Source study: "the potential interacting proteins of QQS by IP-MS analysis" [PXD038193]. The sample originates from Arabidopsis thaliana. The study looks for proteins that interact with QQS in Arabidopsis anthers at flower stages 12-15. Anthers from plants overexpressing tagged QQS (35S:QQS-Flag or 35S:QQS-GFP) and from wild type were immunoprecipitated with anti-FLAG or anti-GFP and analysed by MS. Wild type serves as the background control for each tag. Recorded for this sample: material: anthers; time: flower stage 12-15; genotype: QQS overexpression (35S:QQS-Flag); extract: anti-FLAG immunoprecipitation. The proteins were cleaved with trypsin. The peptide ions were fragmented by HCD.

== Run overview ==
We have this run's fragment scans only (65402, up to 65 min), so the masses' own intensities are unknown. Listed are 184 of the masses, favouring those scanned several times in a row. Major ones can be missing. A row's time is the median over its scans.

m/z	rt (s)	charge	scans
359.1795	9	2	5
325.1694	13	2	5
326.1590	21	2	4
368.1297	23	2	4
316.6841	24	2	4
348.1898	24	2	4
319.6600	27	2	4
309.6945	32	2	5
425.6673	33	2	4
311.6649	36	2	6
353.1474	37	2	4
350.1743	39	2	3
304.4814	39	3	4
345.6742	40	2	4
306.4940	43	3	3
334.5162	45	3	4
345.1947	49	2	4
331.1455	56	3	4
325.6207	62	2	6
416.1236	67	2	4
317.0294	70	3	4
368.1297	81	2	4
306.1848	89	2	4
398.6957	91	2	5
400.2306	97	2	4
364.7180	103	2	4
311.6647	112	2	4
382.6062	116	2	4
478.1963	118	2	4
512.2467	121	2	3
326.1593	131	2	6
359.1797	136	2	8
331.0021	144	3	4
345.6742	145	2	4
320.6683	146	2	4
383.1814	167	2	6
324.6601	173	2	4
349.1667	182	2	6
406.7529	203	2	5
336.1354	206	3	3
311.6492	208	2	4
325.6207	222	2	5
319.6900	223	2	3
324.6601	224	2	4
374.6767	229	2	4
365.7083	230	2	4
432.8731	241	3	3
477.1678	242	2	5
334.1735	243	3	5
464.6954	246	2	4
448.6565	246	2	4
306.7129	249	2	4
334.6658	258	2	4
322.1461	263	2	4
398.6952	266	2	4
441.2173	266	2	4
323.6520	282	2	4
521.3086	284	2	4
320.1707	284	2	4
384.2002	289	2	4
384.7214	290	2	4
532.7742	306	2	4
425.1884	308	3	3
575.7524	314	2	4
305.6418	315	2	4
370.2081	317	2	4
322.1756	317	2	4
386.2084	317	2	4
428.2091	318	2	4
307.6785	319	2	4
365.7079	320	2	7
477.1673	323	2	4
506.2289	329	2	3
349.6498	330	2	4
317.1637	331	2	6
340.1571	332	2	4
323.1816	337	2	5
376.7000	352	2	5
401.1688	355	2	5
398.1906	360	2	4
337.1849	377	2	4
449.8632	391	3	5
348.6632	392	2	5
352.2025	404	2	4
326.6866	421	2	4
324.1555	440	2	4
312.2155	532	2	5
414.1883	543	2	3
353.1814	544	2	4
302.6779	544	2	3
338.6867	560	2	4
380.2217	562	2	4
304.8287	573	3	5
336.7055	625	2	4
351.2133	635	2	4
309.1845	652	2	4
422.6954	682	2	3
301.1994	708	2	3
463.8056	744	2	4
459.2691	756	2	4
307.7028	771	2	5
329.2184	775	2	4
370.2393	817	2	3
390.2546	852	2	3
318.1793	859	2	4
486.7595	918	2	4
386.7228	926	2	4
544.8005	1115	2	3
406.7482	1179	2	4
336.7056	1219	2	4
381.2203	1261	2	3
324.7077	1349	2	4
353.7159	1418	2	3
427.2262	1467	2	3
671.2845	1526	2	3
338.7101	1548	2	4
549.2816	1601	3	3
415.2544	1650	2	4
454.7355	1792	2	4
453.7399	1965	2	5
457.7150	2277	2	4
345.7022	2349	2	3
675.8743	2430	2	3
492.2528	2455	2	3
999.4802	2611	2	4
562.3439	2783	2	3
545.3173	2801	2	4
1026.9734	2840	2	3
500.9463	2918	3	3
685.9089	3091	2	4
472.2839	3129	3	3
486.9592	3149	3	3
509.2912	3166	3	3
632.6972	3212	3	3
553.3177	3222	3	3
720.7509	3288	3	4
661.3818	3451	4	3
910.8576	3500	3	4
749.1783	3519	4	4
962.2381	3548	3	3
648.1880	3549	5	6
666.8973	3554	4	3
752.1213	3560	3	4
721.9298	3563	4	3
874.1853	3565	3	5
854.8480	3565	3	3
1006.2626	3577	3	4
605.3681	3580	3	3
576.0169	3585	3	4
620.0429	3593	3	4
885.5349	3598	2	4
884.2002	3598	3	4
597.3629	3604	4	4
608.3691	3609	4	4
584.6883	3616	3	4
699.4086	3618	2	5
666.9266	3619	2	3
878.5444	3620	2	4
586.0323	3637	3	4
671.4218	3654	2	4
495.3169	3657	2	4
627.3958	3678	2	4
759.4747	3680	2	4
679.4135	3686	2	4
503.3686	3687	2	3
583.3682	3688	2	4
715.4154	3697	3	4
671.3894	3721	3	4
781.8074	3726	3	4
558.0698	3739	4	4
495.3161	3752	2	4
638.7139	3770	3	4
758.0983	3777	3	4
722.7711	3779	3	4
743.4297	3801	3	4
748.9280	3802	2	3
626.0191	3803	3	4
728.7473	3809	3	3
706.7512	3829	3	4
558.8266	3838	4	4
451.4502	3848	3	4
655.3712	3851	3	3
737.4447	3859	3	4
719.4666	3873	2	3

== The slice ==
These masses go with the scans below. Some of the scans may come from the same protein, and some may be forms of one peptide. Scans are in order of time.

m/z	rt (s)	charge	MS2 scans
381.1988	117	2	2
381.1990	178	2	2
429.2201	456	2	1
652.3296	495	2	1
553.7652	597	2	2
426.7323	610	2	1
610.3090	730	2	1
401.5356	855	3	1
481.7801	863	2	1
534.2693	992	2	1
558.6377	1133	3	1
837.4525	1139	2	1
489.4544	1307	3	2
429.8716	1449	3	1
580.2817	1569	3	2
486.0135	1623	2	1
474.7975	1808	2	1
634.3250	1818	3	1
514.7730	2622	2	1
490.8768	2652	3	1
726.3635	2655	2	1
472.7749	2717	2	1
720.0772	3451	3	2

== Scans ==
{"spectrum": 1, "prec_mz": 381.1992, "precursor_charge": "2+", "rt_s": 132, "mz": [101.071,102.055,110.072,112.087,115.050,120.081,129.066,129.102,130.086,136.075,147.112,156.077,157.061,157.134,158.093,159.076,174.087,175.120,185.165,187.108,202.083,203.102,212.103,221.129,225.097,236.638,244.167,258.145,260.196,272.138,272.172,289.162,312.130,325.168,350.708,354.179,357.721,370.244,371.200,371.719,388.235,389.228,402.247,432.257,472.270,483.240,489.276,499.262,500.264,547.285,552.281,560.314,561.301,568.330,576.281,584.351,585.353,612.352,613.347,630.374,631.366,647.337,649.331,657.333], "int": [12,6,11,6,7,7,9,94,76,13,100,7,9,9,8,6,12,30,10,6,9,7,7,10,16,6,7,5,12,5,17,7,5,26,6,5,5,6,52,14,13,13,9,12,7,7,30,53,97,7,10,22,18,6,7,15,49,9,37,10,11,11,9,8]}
Best hit: NSASLNR [90%]
Protein: Glucose-1-phosphate adenylyltransferase large subunit 1, chloroplastic (ADG2, P55229) (or a close relative)
What each peak is: y1 = 175.120, y4 = 489.276, y5 = 560.314, a2 = 174.087, y6 = 647.337, b2 = 202.083, y3 = 402.247, y1-NH3 = 158.093, y2 = 289.162, imm. R-NH3 = 112.087, y2-NH3 = 272.138

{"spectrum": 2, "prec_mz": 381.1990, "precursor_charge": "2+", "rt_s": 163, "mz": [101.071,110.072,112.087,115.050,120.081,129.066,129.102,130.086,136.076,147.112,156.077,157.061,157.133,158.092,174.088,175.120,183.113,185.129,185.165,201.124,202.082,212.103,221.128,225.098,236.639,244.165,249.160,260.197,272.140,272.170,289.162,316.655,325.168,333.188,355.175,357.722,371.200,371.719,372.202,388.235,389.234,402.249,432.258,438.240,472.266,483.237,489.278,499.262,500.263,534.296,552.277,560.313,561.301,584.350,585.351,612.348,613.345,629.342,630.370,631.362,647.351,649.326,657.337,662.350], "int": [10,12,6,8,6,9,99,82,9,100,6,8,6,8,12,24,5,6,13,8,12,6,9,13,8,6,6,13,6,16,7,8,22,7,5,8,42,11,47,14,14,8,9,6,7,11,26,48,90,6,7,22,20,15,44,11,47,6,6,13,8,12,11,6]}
Same precursor as scan 1. Shared peaks include that scan's b2, y1, y2, y3, y4, y5 and y6.
Best hit: NSASLNR [90%]
Protein: Glucose-1-phosphate adenylyltransferase large subunit 1, chloroplastic (ADG2, P55229) (or a close relative)
What each peak is: y4 = 489.278, y1 = 175.120, y5 = 560.313, b2 = 202.082, a2 = 174.088, y6 = 647.351, y1-NH3 = 158.092, y3 = 402.249, y2 = 289.162, y6-H2O = 629.342, imm. R-NH3 = 112.087, y2-NH3 = 272.140

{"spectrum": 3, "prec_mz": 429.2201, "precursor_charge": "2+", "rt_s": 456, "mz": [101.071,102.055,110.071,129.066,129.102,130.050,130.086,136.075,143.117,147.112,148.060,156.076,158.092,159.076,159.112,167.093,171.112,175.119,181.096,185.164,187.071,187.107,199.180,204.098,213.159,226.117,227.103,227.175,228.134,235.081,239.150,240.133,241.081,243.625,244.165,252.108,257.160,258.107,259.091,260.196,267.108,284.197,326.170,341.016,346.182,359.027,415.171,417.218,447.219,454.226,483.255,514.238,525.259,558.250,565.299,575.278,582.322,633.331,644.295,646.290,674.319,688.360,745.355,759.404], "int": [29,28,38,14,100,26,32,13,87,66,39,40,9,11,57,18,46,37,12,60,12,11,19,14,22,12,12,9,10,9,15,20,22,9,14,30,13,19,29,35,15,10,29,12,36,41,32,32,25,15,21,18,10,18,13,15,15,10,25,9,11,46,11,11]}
Best hit: KQPEVQE [90%]
Protein: Uncharacterized protein At2g27730, mitochondrial (At2g27730, Q9ZUX4)
What each peak is: y1 = 148.060, imm. Q = 101.071, y2-NH3 = 259.091, imm. E = 102.055, y1-H2O = 130.050, b4 = 483.255, b2-NH3 = 240.133, y2-H2O = 258.107, b2-H2O = 239.150, b5 = 582.322, b2 = 257.160, b5-NH3 = 565.299
Likely co-fragmented peptide: NHYVEGGDAGNR, charge 3, m/z 430.19; its peaks: y1 = 175.119, b2 = 252.108, y3 = 346.182, b3 = 415.171, y4 = 417.218, b4 = 514.238, y7 = 646.290

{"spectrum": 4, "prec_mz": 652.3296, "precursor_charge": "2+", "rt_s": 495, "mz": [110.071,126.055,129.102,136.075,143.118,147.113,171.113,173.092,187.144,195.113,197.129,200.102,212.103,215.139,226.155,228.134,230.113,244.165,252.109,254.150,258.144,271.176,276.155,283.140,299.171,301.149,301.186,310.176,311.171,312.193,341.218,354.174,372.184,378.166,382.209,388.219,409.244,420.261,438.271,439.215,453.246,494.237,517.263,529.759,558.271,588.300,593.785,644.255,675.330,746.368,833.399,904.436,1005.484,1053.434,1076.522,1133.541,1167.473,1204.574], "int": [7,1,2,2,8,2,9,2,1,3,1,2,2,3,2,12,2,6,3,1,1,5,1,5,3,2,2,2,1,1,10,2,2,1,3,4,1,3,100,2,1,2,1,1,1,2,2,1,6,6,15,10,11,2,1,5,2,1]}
Best hit: VAGATASASAESGPK [99%]
Protein: Uncharacterized protein At2g27730, mitochondrial (At2g27730, Q9ZUX4)
What each peak is: y9 = 833.399, b3 = 228.134, y11 = 1005.484, y10 = 904.436, b2 = 171.113, a2 = 143.118, y2 = 244.165, y7 = 675.330, y8 = 746.368, y13 = 1133.541, a4 = 271.176, y4 = 388.219, b4 = 299.171, b5-H2O = 382.209, y6 = 588.300, int. GAT = 230.113, y1 = 147.113, int. GAT-H2O = 212.103, int. AGAT = 301.149, y3 = 301.186, int. AGA = 200.102, y1-H2O = 129.102, y11-H2O++ = 494.237, y14-H2O++ = 593.785, y2-H2O = 226.155, y5 = 517.263, y13-H2O++ = 558.271, b6-H2O = 453.246, y12 = 1076.522, y12-H2O++ = 529.759, y14 = 1204.574

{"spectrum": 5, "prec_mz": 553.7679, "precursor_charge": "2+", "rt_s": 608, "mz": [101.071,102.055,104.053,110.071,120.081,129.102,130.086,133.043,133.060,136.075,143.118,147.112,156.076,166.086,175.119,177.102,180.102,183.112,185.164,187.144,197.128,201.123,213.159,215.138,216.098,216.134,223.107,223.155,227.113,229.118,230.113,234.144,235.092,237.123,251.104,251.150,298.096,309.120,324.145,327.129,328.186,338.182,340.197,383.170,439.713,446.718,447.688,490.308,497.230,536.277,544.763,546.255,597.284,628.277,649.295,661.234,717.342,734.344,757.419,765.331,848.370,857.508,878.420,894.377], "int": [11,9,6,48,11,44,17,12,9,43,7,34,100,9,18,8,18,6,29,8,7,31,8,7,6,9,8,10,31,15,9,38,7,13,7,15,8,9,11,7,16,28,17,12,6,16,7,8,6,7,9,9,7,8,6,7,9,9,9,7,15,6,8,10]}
Best hit: LVC(cam)HTFDSK [95%]
Protein: GPN-loop GTPase QQT2 (QQT2, Q8W586)
What each peak is: imm. H = 110.071, y1-H2O = 129.102, y2 = 234.144, y1 = 147.112, a2 = 185.164, y1-NH3 = 130.086, imm. C(cam) = 133.043, imm. F = 120.081, y7 = 894.377, y2-H2O = 216.134, y6 = 734.344, parent-H2O++ = 544.763, b2 = 213.159, y7++ = 447.688, y5 = 597.284, y8++ = 497.230

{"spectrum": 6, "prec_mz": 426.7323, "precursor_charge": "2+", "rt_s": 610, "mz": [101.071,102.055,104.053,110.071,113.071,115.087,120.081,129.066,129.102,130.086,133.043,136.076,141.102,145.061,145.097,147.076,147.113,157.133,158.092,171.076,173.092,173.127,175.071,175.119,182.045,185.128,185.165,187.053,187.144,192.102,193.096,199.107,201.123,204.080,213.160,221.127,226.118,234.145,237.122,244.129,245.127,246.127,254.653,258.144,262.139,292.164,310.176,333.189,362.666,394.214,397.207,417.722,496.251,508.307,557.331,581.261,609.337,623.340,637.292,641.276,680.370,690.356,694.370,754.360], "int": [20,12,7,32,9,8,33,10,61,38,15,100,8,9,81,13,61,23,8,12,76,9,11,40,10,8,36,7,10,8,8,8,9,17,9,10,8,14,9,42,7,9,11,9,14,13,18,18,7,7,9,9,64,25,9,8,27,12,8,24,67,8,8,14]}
Best hit: TAAIYASR [98%]
Protein: Thioredoxin reductase 2 (NTR2, Q39242)
What each peak is: imm. Y = 136.076, a2 = 145.097, b2 = 173.092, y6 = 680.370, y4 = 496.251, b3 = 244.129, y1 = 175.119, y5 = 609.337, int. AI-CO = 157.133, y3 = 333.189, parent-H2O++ = 417.722, int. AI = 185.128, y1-NH3 = 158.092, b3-H2O = 226.118, y2-NH3 = 245.127

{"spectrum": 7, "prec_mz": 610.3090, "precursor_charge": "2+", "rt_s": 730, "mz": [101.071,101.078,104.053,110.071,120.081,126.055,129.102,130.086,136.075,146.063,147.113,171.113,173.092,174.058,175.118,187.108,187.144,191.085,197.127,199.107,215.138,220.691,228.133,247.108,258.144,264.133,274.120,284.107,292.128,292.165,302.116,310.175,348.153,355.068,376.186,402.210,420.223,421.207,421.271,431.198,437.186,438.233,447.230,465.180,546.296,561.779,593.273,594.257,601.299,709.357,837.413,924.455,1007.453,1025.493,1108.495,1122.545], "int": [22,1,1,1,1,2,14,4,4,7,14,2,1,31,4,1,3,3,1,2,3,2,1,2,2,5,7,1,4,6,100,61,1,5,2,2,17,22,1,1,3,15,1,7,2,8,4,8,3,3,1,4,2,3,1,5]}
Best hit: PPTSQYVNASR [90%]
Protein: Elongation factor 1-delta 1 (At1g30230, P48006)
What each peak is: imm. Q = 101.071, y10++ = 561.779, y10 = 1122.545, imm. Y = 136.075, y8 = 924.455, y1 = 175.118, y6 = 709.357, y9 = 1025.493, parent-H2O++ = 601.299, y5 = 546.296, y4 = 447.230, y7 = 837.413

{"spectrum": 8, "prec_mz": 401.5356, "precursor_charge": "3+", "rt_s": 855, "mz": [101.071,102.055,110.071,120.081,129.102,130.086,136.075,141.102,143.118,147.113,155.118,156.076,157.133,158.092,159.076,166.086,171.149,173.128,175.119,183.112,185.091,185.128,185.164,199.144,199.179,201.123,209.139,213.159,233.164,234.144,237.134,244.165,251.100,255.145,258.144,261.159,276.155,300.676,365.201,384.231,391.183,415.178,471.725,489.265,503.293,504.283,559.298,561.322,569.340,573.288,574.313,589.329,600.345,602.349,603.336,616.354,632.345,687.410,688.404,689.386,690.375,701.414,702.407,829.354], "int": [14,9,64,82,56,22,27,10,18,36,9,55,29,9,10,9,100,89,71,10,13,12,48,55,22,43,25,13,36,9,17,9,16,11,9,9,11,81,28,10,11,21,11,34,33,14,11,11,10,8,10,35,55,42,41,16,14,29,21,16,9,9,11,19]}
Best hit: LFISDSNHNR [90%]
Protein: Protein SUPPRESSOR OF QUENCHING 1, chloroplastic (SOQ1, Q8VZ10)
What each peak is: imm. F = 120.081, y1 = 175.119, imm. H = 110.071, a2 = 233.164, y7++ = 415.178, y7 = 829.354, y8++ = 471.725, y1-NH3 = 158.092, b2 = 261.159

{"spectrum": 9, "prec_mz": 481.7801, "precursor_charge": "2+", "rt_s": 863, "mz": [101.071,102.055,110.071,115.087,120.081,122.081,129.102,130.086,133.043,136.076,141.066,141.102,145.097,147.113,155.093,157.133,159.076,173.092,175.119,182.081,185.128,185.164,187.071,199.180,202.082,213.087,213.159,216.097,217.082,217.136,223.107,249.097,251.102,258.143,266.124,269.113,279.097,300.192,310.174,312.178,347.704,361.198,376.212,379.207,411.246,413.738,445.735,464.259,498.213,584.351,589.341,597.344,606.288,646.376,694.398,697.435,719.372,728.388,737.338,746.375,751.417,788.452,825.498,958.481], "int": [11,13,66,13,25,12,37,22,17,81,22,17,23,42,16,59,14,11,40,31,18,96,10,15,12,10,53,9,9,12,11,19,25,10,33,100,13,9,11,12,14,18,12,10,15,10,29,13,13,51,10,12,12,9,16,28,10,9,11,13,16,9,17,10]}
Best hit: HQIPGLAAR [98%]
Protein: soluble epoxide hydrolase (AT9943_LOCUS7772, A0A7G2EFD3)
What each peak is: imm. H = 110.071, y6 = 584.351, y1 = 175.119, b2 = 266.124, y7 = 697.435, b2-NH3 = 249.097, b3-H2O = 361.198, y8 = 825.498, imm. Q = 101.071, b3 = 379.207, b5-H2O++ = 258.143, b6 = 646.376, b8 = 788.452

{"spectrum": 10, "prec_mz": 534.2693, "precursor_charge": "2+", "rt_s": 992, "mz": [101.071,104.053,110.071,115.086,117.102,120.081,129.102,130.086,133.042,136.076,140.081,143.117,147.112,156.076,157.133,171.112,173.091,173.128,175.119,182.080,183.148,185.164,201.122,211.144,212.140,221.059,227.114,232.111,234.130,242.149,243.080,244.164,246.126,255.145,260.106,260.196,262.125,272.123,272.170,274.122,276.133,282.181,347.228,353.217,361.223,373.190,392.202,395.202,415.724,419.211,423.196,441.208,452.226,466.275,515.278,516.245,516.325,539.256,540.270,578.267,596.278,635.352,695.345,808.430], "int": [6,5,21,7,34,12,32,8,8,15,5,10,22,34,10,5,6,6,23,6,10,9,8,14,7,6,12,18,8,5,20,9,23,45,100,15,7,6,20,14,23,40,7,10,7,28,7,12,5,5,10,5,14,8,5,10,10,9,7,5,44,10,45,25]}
Best hit: VC(cam)IVGSGPAAH [99%]
Protein: Thioredoxin reductase 2 (NTR2, Q39242)
What each peak is: b2 = 260.106, y8 = 695.345, y7 = 596.278, y1 = 156.076, b3 = 373.190, y9 = 808.430, imm. H = 110.071, a2 = 232.111, y5 = 452.226, y2 = 227.114, y4 = 395.202, y6 = 539.256, imm. C(cam) = 133.042, y7-H2O = 578.267

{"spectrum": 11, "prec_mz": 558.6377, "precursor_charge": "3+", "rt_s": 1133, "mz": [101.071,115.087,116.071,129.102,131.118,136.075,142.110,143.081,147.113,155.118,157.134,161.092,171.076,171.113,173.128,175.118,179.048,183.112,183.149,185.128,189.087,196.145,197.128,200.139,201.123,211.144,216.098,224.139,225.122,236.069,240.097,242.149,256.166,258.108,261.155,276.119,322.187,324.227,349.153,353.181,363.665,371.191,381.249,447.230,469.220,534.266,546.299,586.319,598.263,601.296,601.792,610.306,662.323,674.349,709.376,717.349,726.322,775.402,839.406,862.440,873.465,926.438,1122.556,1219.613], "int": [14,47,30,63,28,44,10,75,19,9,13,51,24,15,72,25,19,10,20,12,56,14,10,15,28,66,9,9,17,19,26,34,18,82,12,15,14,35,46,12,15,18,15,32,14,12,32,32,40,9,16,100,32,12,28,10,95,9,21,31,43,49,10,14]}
Compared with scan 7, the neutral mass is about 454.29 Da heavier. Shared peaks include that scan's y1, y4, y5 and y10.
Best hit: AALAKPPTSQYVNASR [99%]
Protein: Elongation factor 1-delta 1 (At1g30230, P48006)
What each peak is: y11++ = 610.306, b2 = 143.081, a2 = 115.087, imm. Y = 136.075, y4 = 447.230, y5 = 546.299, y1 = 175.118, b3 = 256.166, y11-NH3++ = 601.792, y11 = 1219.613, imm. Q = 101.071, y12++ = 674.349, y10 = 1122.556, y11-H2O++ = 601.296

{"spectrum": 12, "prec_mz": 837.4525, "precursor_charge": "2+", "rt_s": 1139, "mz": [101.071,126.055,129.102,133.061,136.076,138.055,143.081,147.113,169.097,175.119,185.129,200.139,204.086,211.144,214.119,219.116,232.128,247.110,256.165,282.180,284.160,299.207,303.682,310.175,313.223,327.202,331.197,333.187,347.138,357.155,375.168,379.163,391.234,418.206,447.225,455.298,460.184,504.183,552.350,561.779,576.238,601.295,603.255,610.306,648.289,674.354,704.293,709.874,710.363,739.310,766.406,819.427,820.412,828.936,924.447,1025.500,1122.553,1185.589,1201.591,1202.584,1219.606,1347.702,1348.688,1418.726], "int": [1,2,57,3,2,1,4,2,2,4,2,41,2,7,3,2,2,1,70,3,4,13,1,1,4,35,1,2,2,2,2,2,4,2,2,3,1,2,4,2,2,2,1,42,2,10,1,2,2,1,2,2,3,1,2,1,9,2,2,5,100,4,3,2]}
Same neutral mass as scan 11, in a different charge state and at about the same time. The peaks in common include scan 11's b2, b3, y1, y10, y11, y11++ and y12++.
Best hit: AALAKPPTSQYVNASR [99%]
Protein: Elongation factor 1-delta 1 (At1g30230, P48006)
What each peak is: y11 = 1219.606, b3 = 256.165, y11++ = 610.306, int. AK = 200.139, b4 = 327.202, a4 = 299.207, y12++ = 674.354, y10 = 1122.553, y11-NH3 = 1202.584, b6 = 552.350, b2 = 143.081, int. LAK = 313.223, y12 = 1347.702, y1 = 175.119, b5 = 455.298, int. VN = 214.119, int. AL = 185.129, y13++ = 709.874, imm. Y = 136.076, y3 = 333.187, y10++ = 561.779, int. SQY = 379.163, y11-H2O = 1201.591, y8 = 924.447, y13 = 1418.726, y11-H2O++ = 601.295, parent-NH3++ = 828.936, y9 = 1025.500, imm. Q = 101.071

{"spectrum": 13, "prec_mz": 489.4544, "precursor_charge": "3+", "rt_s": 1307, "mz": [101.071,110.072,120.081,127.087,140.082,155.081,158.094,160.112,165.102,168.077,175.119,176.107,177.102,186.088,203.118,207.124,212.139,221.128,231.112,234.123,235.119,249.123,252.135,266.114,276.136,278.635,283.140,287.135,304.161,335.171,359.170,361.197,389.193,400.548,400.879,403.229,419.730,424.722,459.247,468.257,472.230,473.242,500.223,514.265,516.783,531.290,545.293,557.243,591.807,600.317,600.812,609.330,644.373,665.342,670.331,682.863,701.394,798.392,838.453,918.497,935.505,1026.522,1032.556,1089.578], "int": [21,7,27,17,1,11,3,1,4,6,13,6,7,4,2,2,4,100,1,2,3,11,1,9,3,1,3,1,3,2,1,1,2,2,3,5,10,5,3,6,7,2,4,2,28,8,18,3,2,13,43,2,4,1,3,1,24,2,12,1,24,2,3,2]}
Best hit: unassigned
Some peaks fit a peptide that may have been co-isolated: TFQGPPHGIQVER, charge 3, m/z 489.26; its peaks: y1 = 175.119, b2 = 249.123, y2 = 304.161, y3 = 403.229, y4 = 531.290, y5 = 644.373, y6 = 701.394, y7 = 838.453, y8 = 935.505, y9 = 1032.556, y10 = 1089.578

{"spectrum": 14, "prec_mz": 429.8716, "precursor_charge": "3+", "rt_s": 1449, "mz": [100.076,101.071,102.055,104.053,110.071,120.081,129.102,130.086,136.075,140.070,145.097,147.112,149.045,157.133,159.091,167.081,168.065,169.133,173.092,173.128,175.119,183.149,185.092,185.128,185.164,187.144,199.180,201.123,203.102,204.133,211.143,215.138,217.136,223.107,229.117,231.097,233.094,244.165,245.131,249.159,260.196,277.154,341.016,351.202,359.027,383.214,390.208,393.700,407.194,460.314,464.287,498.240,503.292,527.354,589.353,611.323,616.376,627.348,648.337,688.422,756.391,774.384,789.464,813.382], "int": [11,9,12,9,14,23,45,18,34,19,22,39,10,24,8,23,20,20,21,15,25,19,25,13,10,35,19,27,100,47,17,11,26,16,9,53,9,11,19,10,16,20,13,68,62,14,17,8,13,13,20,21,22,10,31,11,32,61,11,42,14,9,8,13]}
Best hit: EMTLSDIDAHR [90%]
Protein: Protein AUXIN RESPONSE 4 (AXR4, Q9FZ33)
What each peak is: y1 = 175.119, y4 = 498.240, y3 = 383.214, imm. H = 110.071, y7++ = 407.194, y7 = 813.382, a1 = 102.055, y5 = 611.323, a2 = 233.094, imm. M = 104.053
Likely co-fragmented peptide: TEYLFGK, charge 2, m/z 429.22; its peaks: y1 = 147.112, y2 = 204.133, b2 = 231.097, y3 = 351.202, y4 = 464.287, y5 = 627.348, y6 = 756.391

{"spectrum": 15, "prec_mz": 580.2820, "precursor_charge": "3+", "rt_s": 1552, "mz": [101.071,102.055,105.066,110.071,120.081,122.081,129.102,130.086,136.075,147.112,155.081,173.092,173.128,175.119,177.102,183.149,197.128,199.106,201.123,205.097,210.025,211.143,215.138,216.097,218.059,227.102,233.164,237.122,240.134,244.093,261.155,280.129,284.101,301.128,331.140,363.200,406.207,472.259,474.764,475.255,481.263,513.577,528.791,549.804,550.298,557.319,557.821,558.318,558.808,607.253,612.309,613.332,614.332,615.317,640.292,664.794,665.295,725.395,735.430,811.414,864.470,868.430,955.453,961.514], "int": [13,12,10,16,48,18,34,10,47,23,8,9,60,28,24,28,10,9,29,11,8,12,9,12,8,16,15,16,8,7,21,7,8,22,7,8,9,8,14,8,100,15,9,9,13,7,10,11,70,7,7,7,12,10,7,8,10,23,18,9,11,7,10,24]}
Best hit: ISPLANEC(cam)ELHVDNK [90%]
Protein: ARF guanine-nucleotide exchange factor GNL1 (GNL1, Q9FLY5)
What each peak is: a2 = 173.128, y1-H2O = 129.102, b2 = 201.123, y1 = 147.112, y2 = 261.155, imm. H = 110.071, y13+++ = 513.577, imm. E = 102.055, y11++ isotope = 665.295, y1-NH3 = 130.086, y4 = 475.255, y6++ = 363.200, y11++ = 664.794, y5 = 612.309

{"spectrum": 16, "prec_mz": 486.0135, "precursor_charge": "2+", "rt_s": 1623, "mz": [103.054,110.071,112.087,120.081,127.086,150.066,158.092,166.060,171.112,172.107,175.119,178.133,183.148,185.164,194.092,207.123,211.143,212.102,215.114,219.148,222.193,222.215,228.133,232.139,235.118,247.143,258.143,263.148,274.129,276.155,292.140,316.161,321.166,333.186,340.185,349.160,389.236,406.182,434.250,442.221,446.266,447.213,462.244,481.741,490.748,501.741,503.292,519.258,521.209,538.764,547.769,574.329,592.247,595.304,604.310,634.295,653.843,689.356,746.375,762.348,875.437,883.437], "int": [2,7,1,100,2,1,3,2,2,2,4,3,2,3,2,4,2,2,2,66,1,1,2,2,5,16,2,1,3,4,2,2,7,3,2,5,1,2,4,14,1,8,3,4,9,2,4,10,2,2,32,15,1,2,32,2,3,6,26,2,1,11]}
Best hit: no confident match
Some peaks fit a peptide that may have been co-isolated: FVIGGPHGDAGLTGR, charge 3, m/z 485.26; its peaks: y1 = 175.119, y2 = 232.139, b2 = 247.143, y3 = 333.186, y5 = 503.292, y6 = 574.329, y7 = 689.356, y8 = 746.375, y9 = 883.437

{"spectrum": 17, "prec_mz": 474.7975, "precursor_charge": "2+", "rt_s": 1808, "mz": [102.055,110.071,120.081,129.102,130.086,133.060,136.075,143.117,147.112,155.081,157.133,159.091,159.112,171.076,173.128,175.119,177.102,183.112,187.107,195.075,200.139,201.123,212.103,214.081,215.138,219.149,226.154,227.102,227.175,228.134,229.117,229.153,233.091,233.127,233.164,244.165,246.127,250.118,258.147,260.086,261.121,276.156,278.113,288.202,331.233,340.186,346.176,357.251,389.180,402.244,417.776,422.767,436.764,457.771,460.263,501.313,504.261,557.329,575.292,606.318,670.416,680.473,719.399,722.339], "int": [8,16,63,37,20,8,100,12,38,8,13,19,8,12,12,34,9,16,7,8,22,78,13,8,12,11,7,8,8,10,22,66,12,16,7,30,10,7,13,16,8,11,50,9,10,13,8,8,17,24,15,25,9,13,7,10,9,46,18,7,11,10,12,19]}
Best hit: NPGPILLPK [90%]
Protein: a variant or close relative of soluble epoxide hydrolase (AT9943_LOCUS7772, A0A7G2EFD3)
What each peak is: y1 = 147.112, y1-H2O = 129.102, y2 = 244.165, y1-NH3 = 130.086, y8++ = 417.776, b2 = 212.103, y6 = 680.473, b2-NH3 = 195.075, y3 = 357.251, y2-H2O = 226.154

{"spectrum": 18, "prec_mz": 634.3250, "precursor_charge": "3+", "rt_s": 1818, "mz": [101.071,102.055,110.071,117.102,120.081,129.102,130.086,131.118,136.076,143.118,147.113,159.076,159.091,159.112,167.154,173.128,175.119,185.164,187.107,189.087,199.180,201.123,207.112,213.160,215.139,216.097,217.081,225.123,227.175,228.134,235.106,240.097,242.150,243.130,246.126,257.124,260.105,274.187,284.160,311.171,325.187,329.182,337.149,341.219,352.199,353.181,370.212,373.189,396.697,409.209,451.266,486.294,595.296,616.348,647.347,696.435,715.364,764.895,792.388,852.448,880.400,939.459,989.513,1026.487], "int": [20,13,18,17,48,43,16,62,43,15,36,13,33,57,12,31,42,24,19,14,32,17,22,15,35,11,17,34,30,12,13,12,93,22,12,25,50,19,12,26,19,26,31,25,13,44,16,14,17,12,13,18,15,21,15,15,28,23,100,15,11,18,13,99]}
Compared with scan 10, the neutral mass is about 833.43 Da heavier. The peaks in common include that scan's b2 and b3. Shifted by that mass: that scan's y1 to 989.513 (y9 here).
Best hit: VC(cam)IVGSGPAAHTAAIYASR [90%]
Protein: Thioredoxin reductase 2 (NTR2, Q39242)
What each peak is: b2 = 260.105, imm. Y = 136.076, y1 = 175.119, y15++ = 715.364, y16++ = 764.895, imm. H = 110.071, y8 = 852.448, b3 = 373.189, y9 = 989.513

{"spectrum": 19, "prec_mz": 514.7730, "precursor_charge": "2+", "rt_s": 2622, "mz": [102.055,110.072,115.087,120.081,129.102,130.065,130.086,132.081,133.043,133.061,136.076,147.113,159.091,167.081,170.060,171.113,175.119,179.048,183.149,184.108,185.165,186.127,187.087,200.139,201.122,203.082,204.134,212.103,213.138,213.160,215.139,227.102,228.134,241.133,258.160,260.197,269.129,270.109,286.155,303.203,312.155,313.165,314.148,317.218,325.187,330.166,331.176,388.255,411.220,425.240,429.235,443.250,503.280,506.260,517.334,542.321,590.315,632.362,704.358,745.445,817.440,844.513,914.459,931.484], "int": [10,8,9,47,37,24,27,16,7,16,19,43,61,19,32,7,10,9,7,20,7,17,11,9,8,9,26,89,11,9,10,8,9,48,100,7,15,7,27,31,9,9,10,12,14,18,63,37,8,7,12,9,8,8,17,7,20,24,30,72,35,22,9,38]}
Best hit: PNLNSDAGLK [99%]
Protein: Elongation factor 1-delta 1 (At1g30230, P48006)
What each peak is: b2 = 212.103, y1 = 147.113, y9 = 931.484, y4 = 388.255, y1-H2O = 129.102, y8 = 817.440, y7 = 704.358, y1-NH3 = 130.086, a2 = 184.108, y6 = 590.315, b3 = 325.187, y3 = 317.218, y9-NH3 = 914.459, y5 = 503.280, parent-NH3++ = 506.260, y2 = 260.197

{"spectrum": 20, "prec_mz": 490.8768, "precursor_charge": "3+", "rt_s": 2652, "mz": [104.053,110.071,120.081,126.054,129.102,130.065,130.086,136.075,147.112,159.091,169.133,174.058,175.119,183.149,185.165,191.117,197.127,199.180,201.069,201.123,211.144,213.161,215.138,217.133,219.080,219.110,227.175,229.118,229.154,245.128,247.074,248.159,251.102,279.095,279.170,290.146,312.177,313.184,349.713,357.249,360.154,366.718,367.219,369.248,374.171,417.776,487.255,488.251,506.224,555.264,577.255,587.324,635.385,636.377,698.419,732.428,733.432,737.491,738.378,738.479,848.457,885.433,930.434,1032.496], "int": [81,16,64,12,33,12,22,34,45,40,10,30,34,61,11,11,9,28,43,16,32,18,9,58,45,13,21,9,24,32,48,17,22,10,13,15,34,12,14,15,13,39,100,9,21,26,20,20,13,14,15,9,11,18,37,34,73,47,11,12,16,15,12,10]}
Best hit: MDYMDFIQDHR [99%]
Protein: Glucose-1-phosphate adenylyltransferase large subunit 1, chloroplastic (ADG2, P55229)
What each peak is: imm. M = 104.053, imm. F = 120.081, b2 = 247.074, a2 = 219.080, imm. Y = 136.075, y1 = 175.119, y2 = 312.177, imm. H = 110.071, y4 = 555.264, y7 = 930.434

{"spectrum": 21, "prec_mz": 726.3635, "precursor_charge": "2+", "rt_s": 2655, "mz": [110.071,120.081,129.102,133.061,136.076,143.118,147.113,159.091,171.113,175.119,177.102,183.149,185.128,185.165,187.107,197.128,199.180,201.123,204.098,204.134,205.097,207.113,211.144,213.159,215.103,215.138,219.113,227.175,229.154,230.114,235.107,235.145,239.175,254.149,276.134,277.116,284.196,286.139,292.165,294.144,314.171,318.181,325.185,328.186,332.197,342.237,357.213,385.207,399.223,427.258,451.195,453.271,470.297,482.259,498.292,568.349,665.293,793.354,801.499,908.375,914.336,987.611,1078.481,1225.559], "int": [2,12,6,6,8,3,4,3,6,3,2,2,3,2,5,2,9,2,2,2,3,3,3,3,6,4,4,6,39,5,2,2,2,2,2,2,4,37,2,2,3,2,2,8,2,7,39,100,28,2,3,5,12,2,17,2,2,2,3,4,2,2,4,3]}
Best hit: LLFGLDQDVC(cam)SGK [90%]
Protein: Aquaporin NIP1-2 (NIP1-2, Q8LFP7)
What each peak is: imm. F = 120.081, a2 = 199.180, b2 = 227.175, y1-H2O = 129.102, y2-NH3 = 187.107, y10 = 1078.481, y8 = 908.375, y1 = 147.113, y11 = 1225.559, y4 = 451.195, y2 = 204.134, y7 = 793.354, y6 = 665.293

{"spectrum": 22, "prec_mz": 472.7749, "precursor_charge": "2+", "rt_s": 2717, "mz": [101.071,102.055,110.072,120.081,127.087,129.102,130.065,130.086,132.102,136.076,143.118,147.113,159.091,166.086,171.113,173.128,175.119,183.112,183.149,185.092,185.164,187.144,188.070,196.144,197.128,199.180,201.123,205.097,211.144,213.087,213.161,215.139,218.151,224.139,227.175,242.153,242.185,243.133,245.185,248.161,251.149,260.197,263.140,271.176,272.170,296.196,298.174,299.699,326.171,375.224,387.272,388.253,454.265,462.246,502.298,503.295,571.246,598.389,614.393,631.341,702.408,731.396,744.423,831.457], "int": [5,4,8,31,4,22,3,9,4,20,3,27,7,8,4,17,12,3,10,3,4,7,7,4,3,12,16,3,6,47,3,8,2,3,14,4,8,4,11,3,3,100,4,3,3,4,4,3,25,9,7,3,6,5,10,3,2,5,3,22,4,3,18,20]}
Best hit: LSIEDVLR [99%]
Protein: Exocyst subunit Exo70 family protein (EXO70E1, Q9LIA2)
What each peak is: y5 = 631.341, y7 = 831.457, y6 = 744.423, a2 = 173.128, b2 = 201.123, y1 = 175.119, y4 = 502.298, y3 = 387.272, imm. E = 102.055, b3-H2O = 296.196, b2-H2O = 183.112, y2-NH3 = 271.176

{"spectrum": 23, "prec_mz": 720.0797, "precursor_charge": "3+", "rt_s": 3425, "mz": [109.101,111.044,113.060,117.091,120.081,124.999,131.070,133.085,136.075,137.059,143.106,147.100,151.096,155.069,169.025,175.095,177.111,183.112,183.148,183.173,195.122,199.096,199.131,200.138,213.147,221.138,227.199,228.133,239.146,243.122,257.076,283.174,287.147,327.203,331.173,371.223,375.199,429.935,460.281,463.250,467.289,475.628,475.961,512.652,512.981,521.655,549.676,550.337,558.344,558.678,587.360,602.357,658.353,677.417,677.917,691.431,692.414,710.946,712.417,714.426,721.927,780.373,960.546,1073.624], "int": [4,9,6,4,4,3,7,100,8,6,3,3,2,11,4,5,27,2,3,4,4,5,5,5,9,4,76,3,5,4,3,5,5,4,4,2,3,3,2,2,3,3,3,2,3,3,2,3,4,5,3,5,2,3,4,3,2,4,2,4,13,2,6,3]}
Best hit: QVPAYVISQVIGSTLAAATLR [90%]
Protein: Aquaporin NIP1-2 (NIP1-2, Q8LFP7) (or a close relative)
What each peak is: imm. Y = 136.075, y10 = 960.546, a2 = 200.138, y6 = 602.357, b2 = 228.133, y11 = 1073.624, y4 = 460.281, b6 = 658.353

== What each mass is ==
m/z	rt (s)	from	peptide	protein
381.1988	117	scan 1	NSASLNR	ADG2 (or a close relative)
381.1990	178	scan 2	NSASLNR	ADG2 (or a close relative)
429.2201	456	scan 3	KQPEVQE	At2g27730
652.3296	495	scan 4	VAGATASASAESGPK	At2g27730
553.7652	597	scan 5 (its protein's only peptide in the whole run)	LVC(cam)HTFDSK	QQT2 (rests on one peptide)
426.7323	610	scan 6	TAAIYASR	NTR2
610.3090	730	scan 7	PPTSQYVNASR	At1g30230
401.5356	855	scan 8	LFISDSNHNR	SOQ1
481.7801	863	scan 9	HQIPGLAAR	soluble epoxide hydrolase (A0A7G2EFD3)
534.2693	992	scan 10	VC(cam)IVGSGPAAH	NTR2
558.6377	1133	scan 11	AALAKPPTSQYVNASR	At1g30230
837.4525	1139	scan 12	AALAKPPTSQYVNASR	At1g30230
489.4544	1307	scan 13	unknown	-
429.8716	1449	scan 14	EMTLSDIDAHR	AXR4
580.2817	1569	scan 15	ISPLANEC(cam)ELHVDNK	GNL1
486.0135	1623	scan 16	unknown	-
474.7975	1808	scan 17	NPGPILLPK	a variant or close relative of soluble epoxide hydrolase (A0A7G2EFD3)
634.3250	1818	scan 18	VC(cam)IVGSGPAAHTAAIYASR	NTR2
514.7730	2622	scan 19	PNLNSDAGLK	At1g30230
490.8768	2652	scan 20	MDYMDFIQDHR	ADG2
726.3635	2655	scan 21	LLFGLDQDVC(cam)SGK	NIP1-2
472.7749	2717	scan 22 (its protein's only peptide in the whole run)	LSIEDVLR	EXO70E1 (rests on one peptide)
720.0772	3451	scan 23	QVPAYVISQVIGSTLAAATLR	NIP1-2 (or a close relative)

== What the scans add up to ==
- Scans 1, 2 and 20: 2 peptides of Glucose-1-phosphate adenylyltransferase large subunit 1, chloroplastic (ADG2, P55229). These scans cover residues 146-152 and 223-233 of its 522 residues. 1 of the peptides could also come from a close relative.
- Scans 3 and 4: 2 peptides of Uncharacterized protein At2g27730, mitochondrial (At2g27730, Q9ZUX4). These scans cover residues 61-75 and 107-113 of its 113 residues.
- Scans 6, 10 and 18: 3 peptides of Thioredoxin reductase 2 (NTR2, Q39242). These scans cover residues 61-79 of its 383 residues.
- Scans 7, 11, 12 and 19: 3 peptides of Elongation factor 1-delta 1 (At1g30230, P48006). These scans cover residues 5-14 and 40-55 of its 231 residues.
- Scans 9 and 17: 2 peptides of soluble epoxide hydrolase (AT9943_LOCUS7772, A0A7G2EFD3) or of its close relatives.
- Scans 21 and 23: 2 peptides of Aquaporin NIP1-2 (NIP1-2, Q8LFP7). These scans cover residues 128-161 of its 294 residues. 1 of the peptides could also come from a close relative.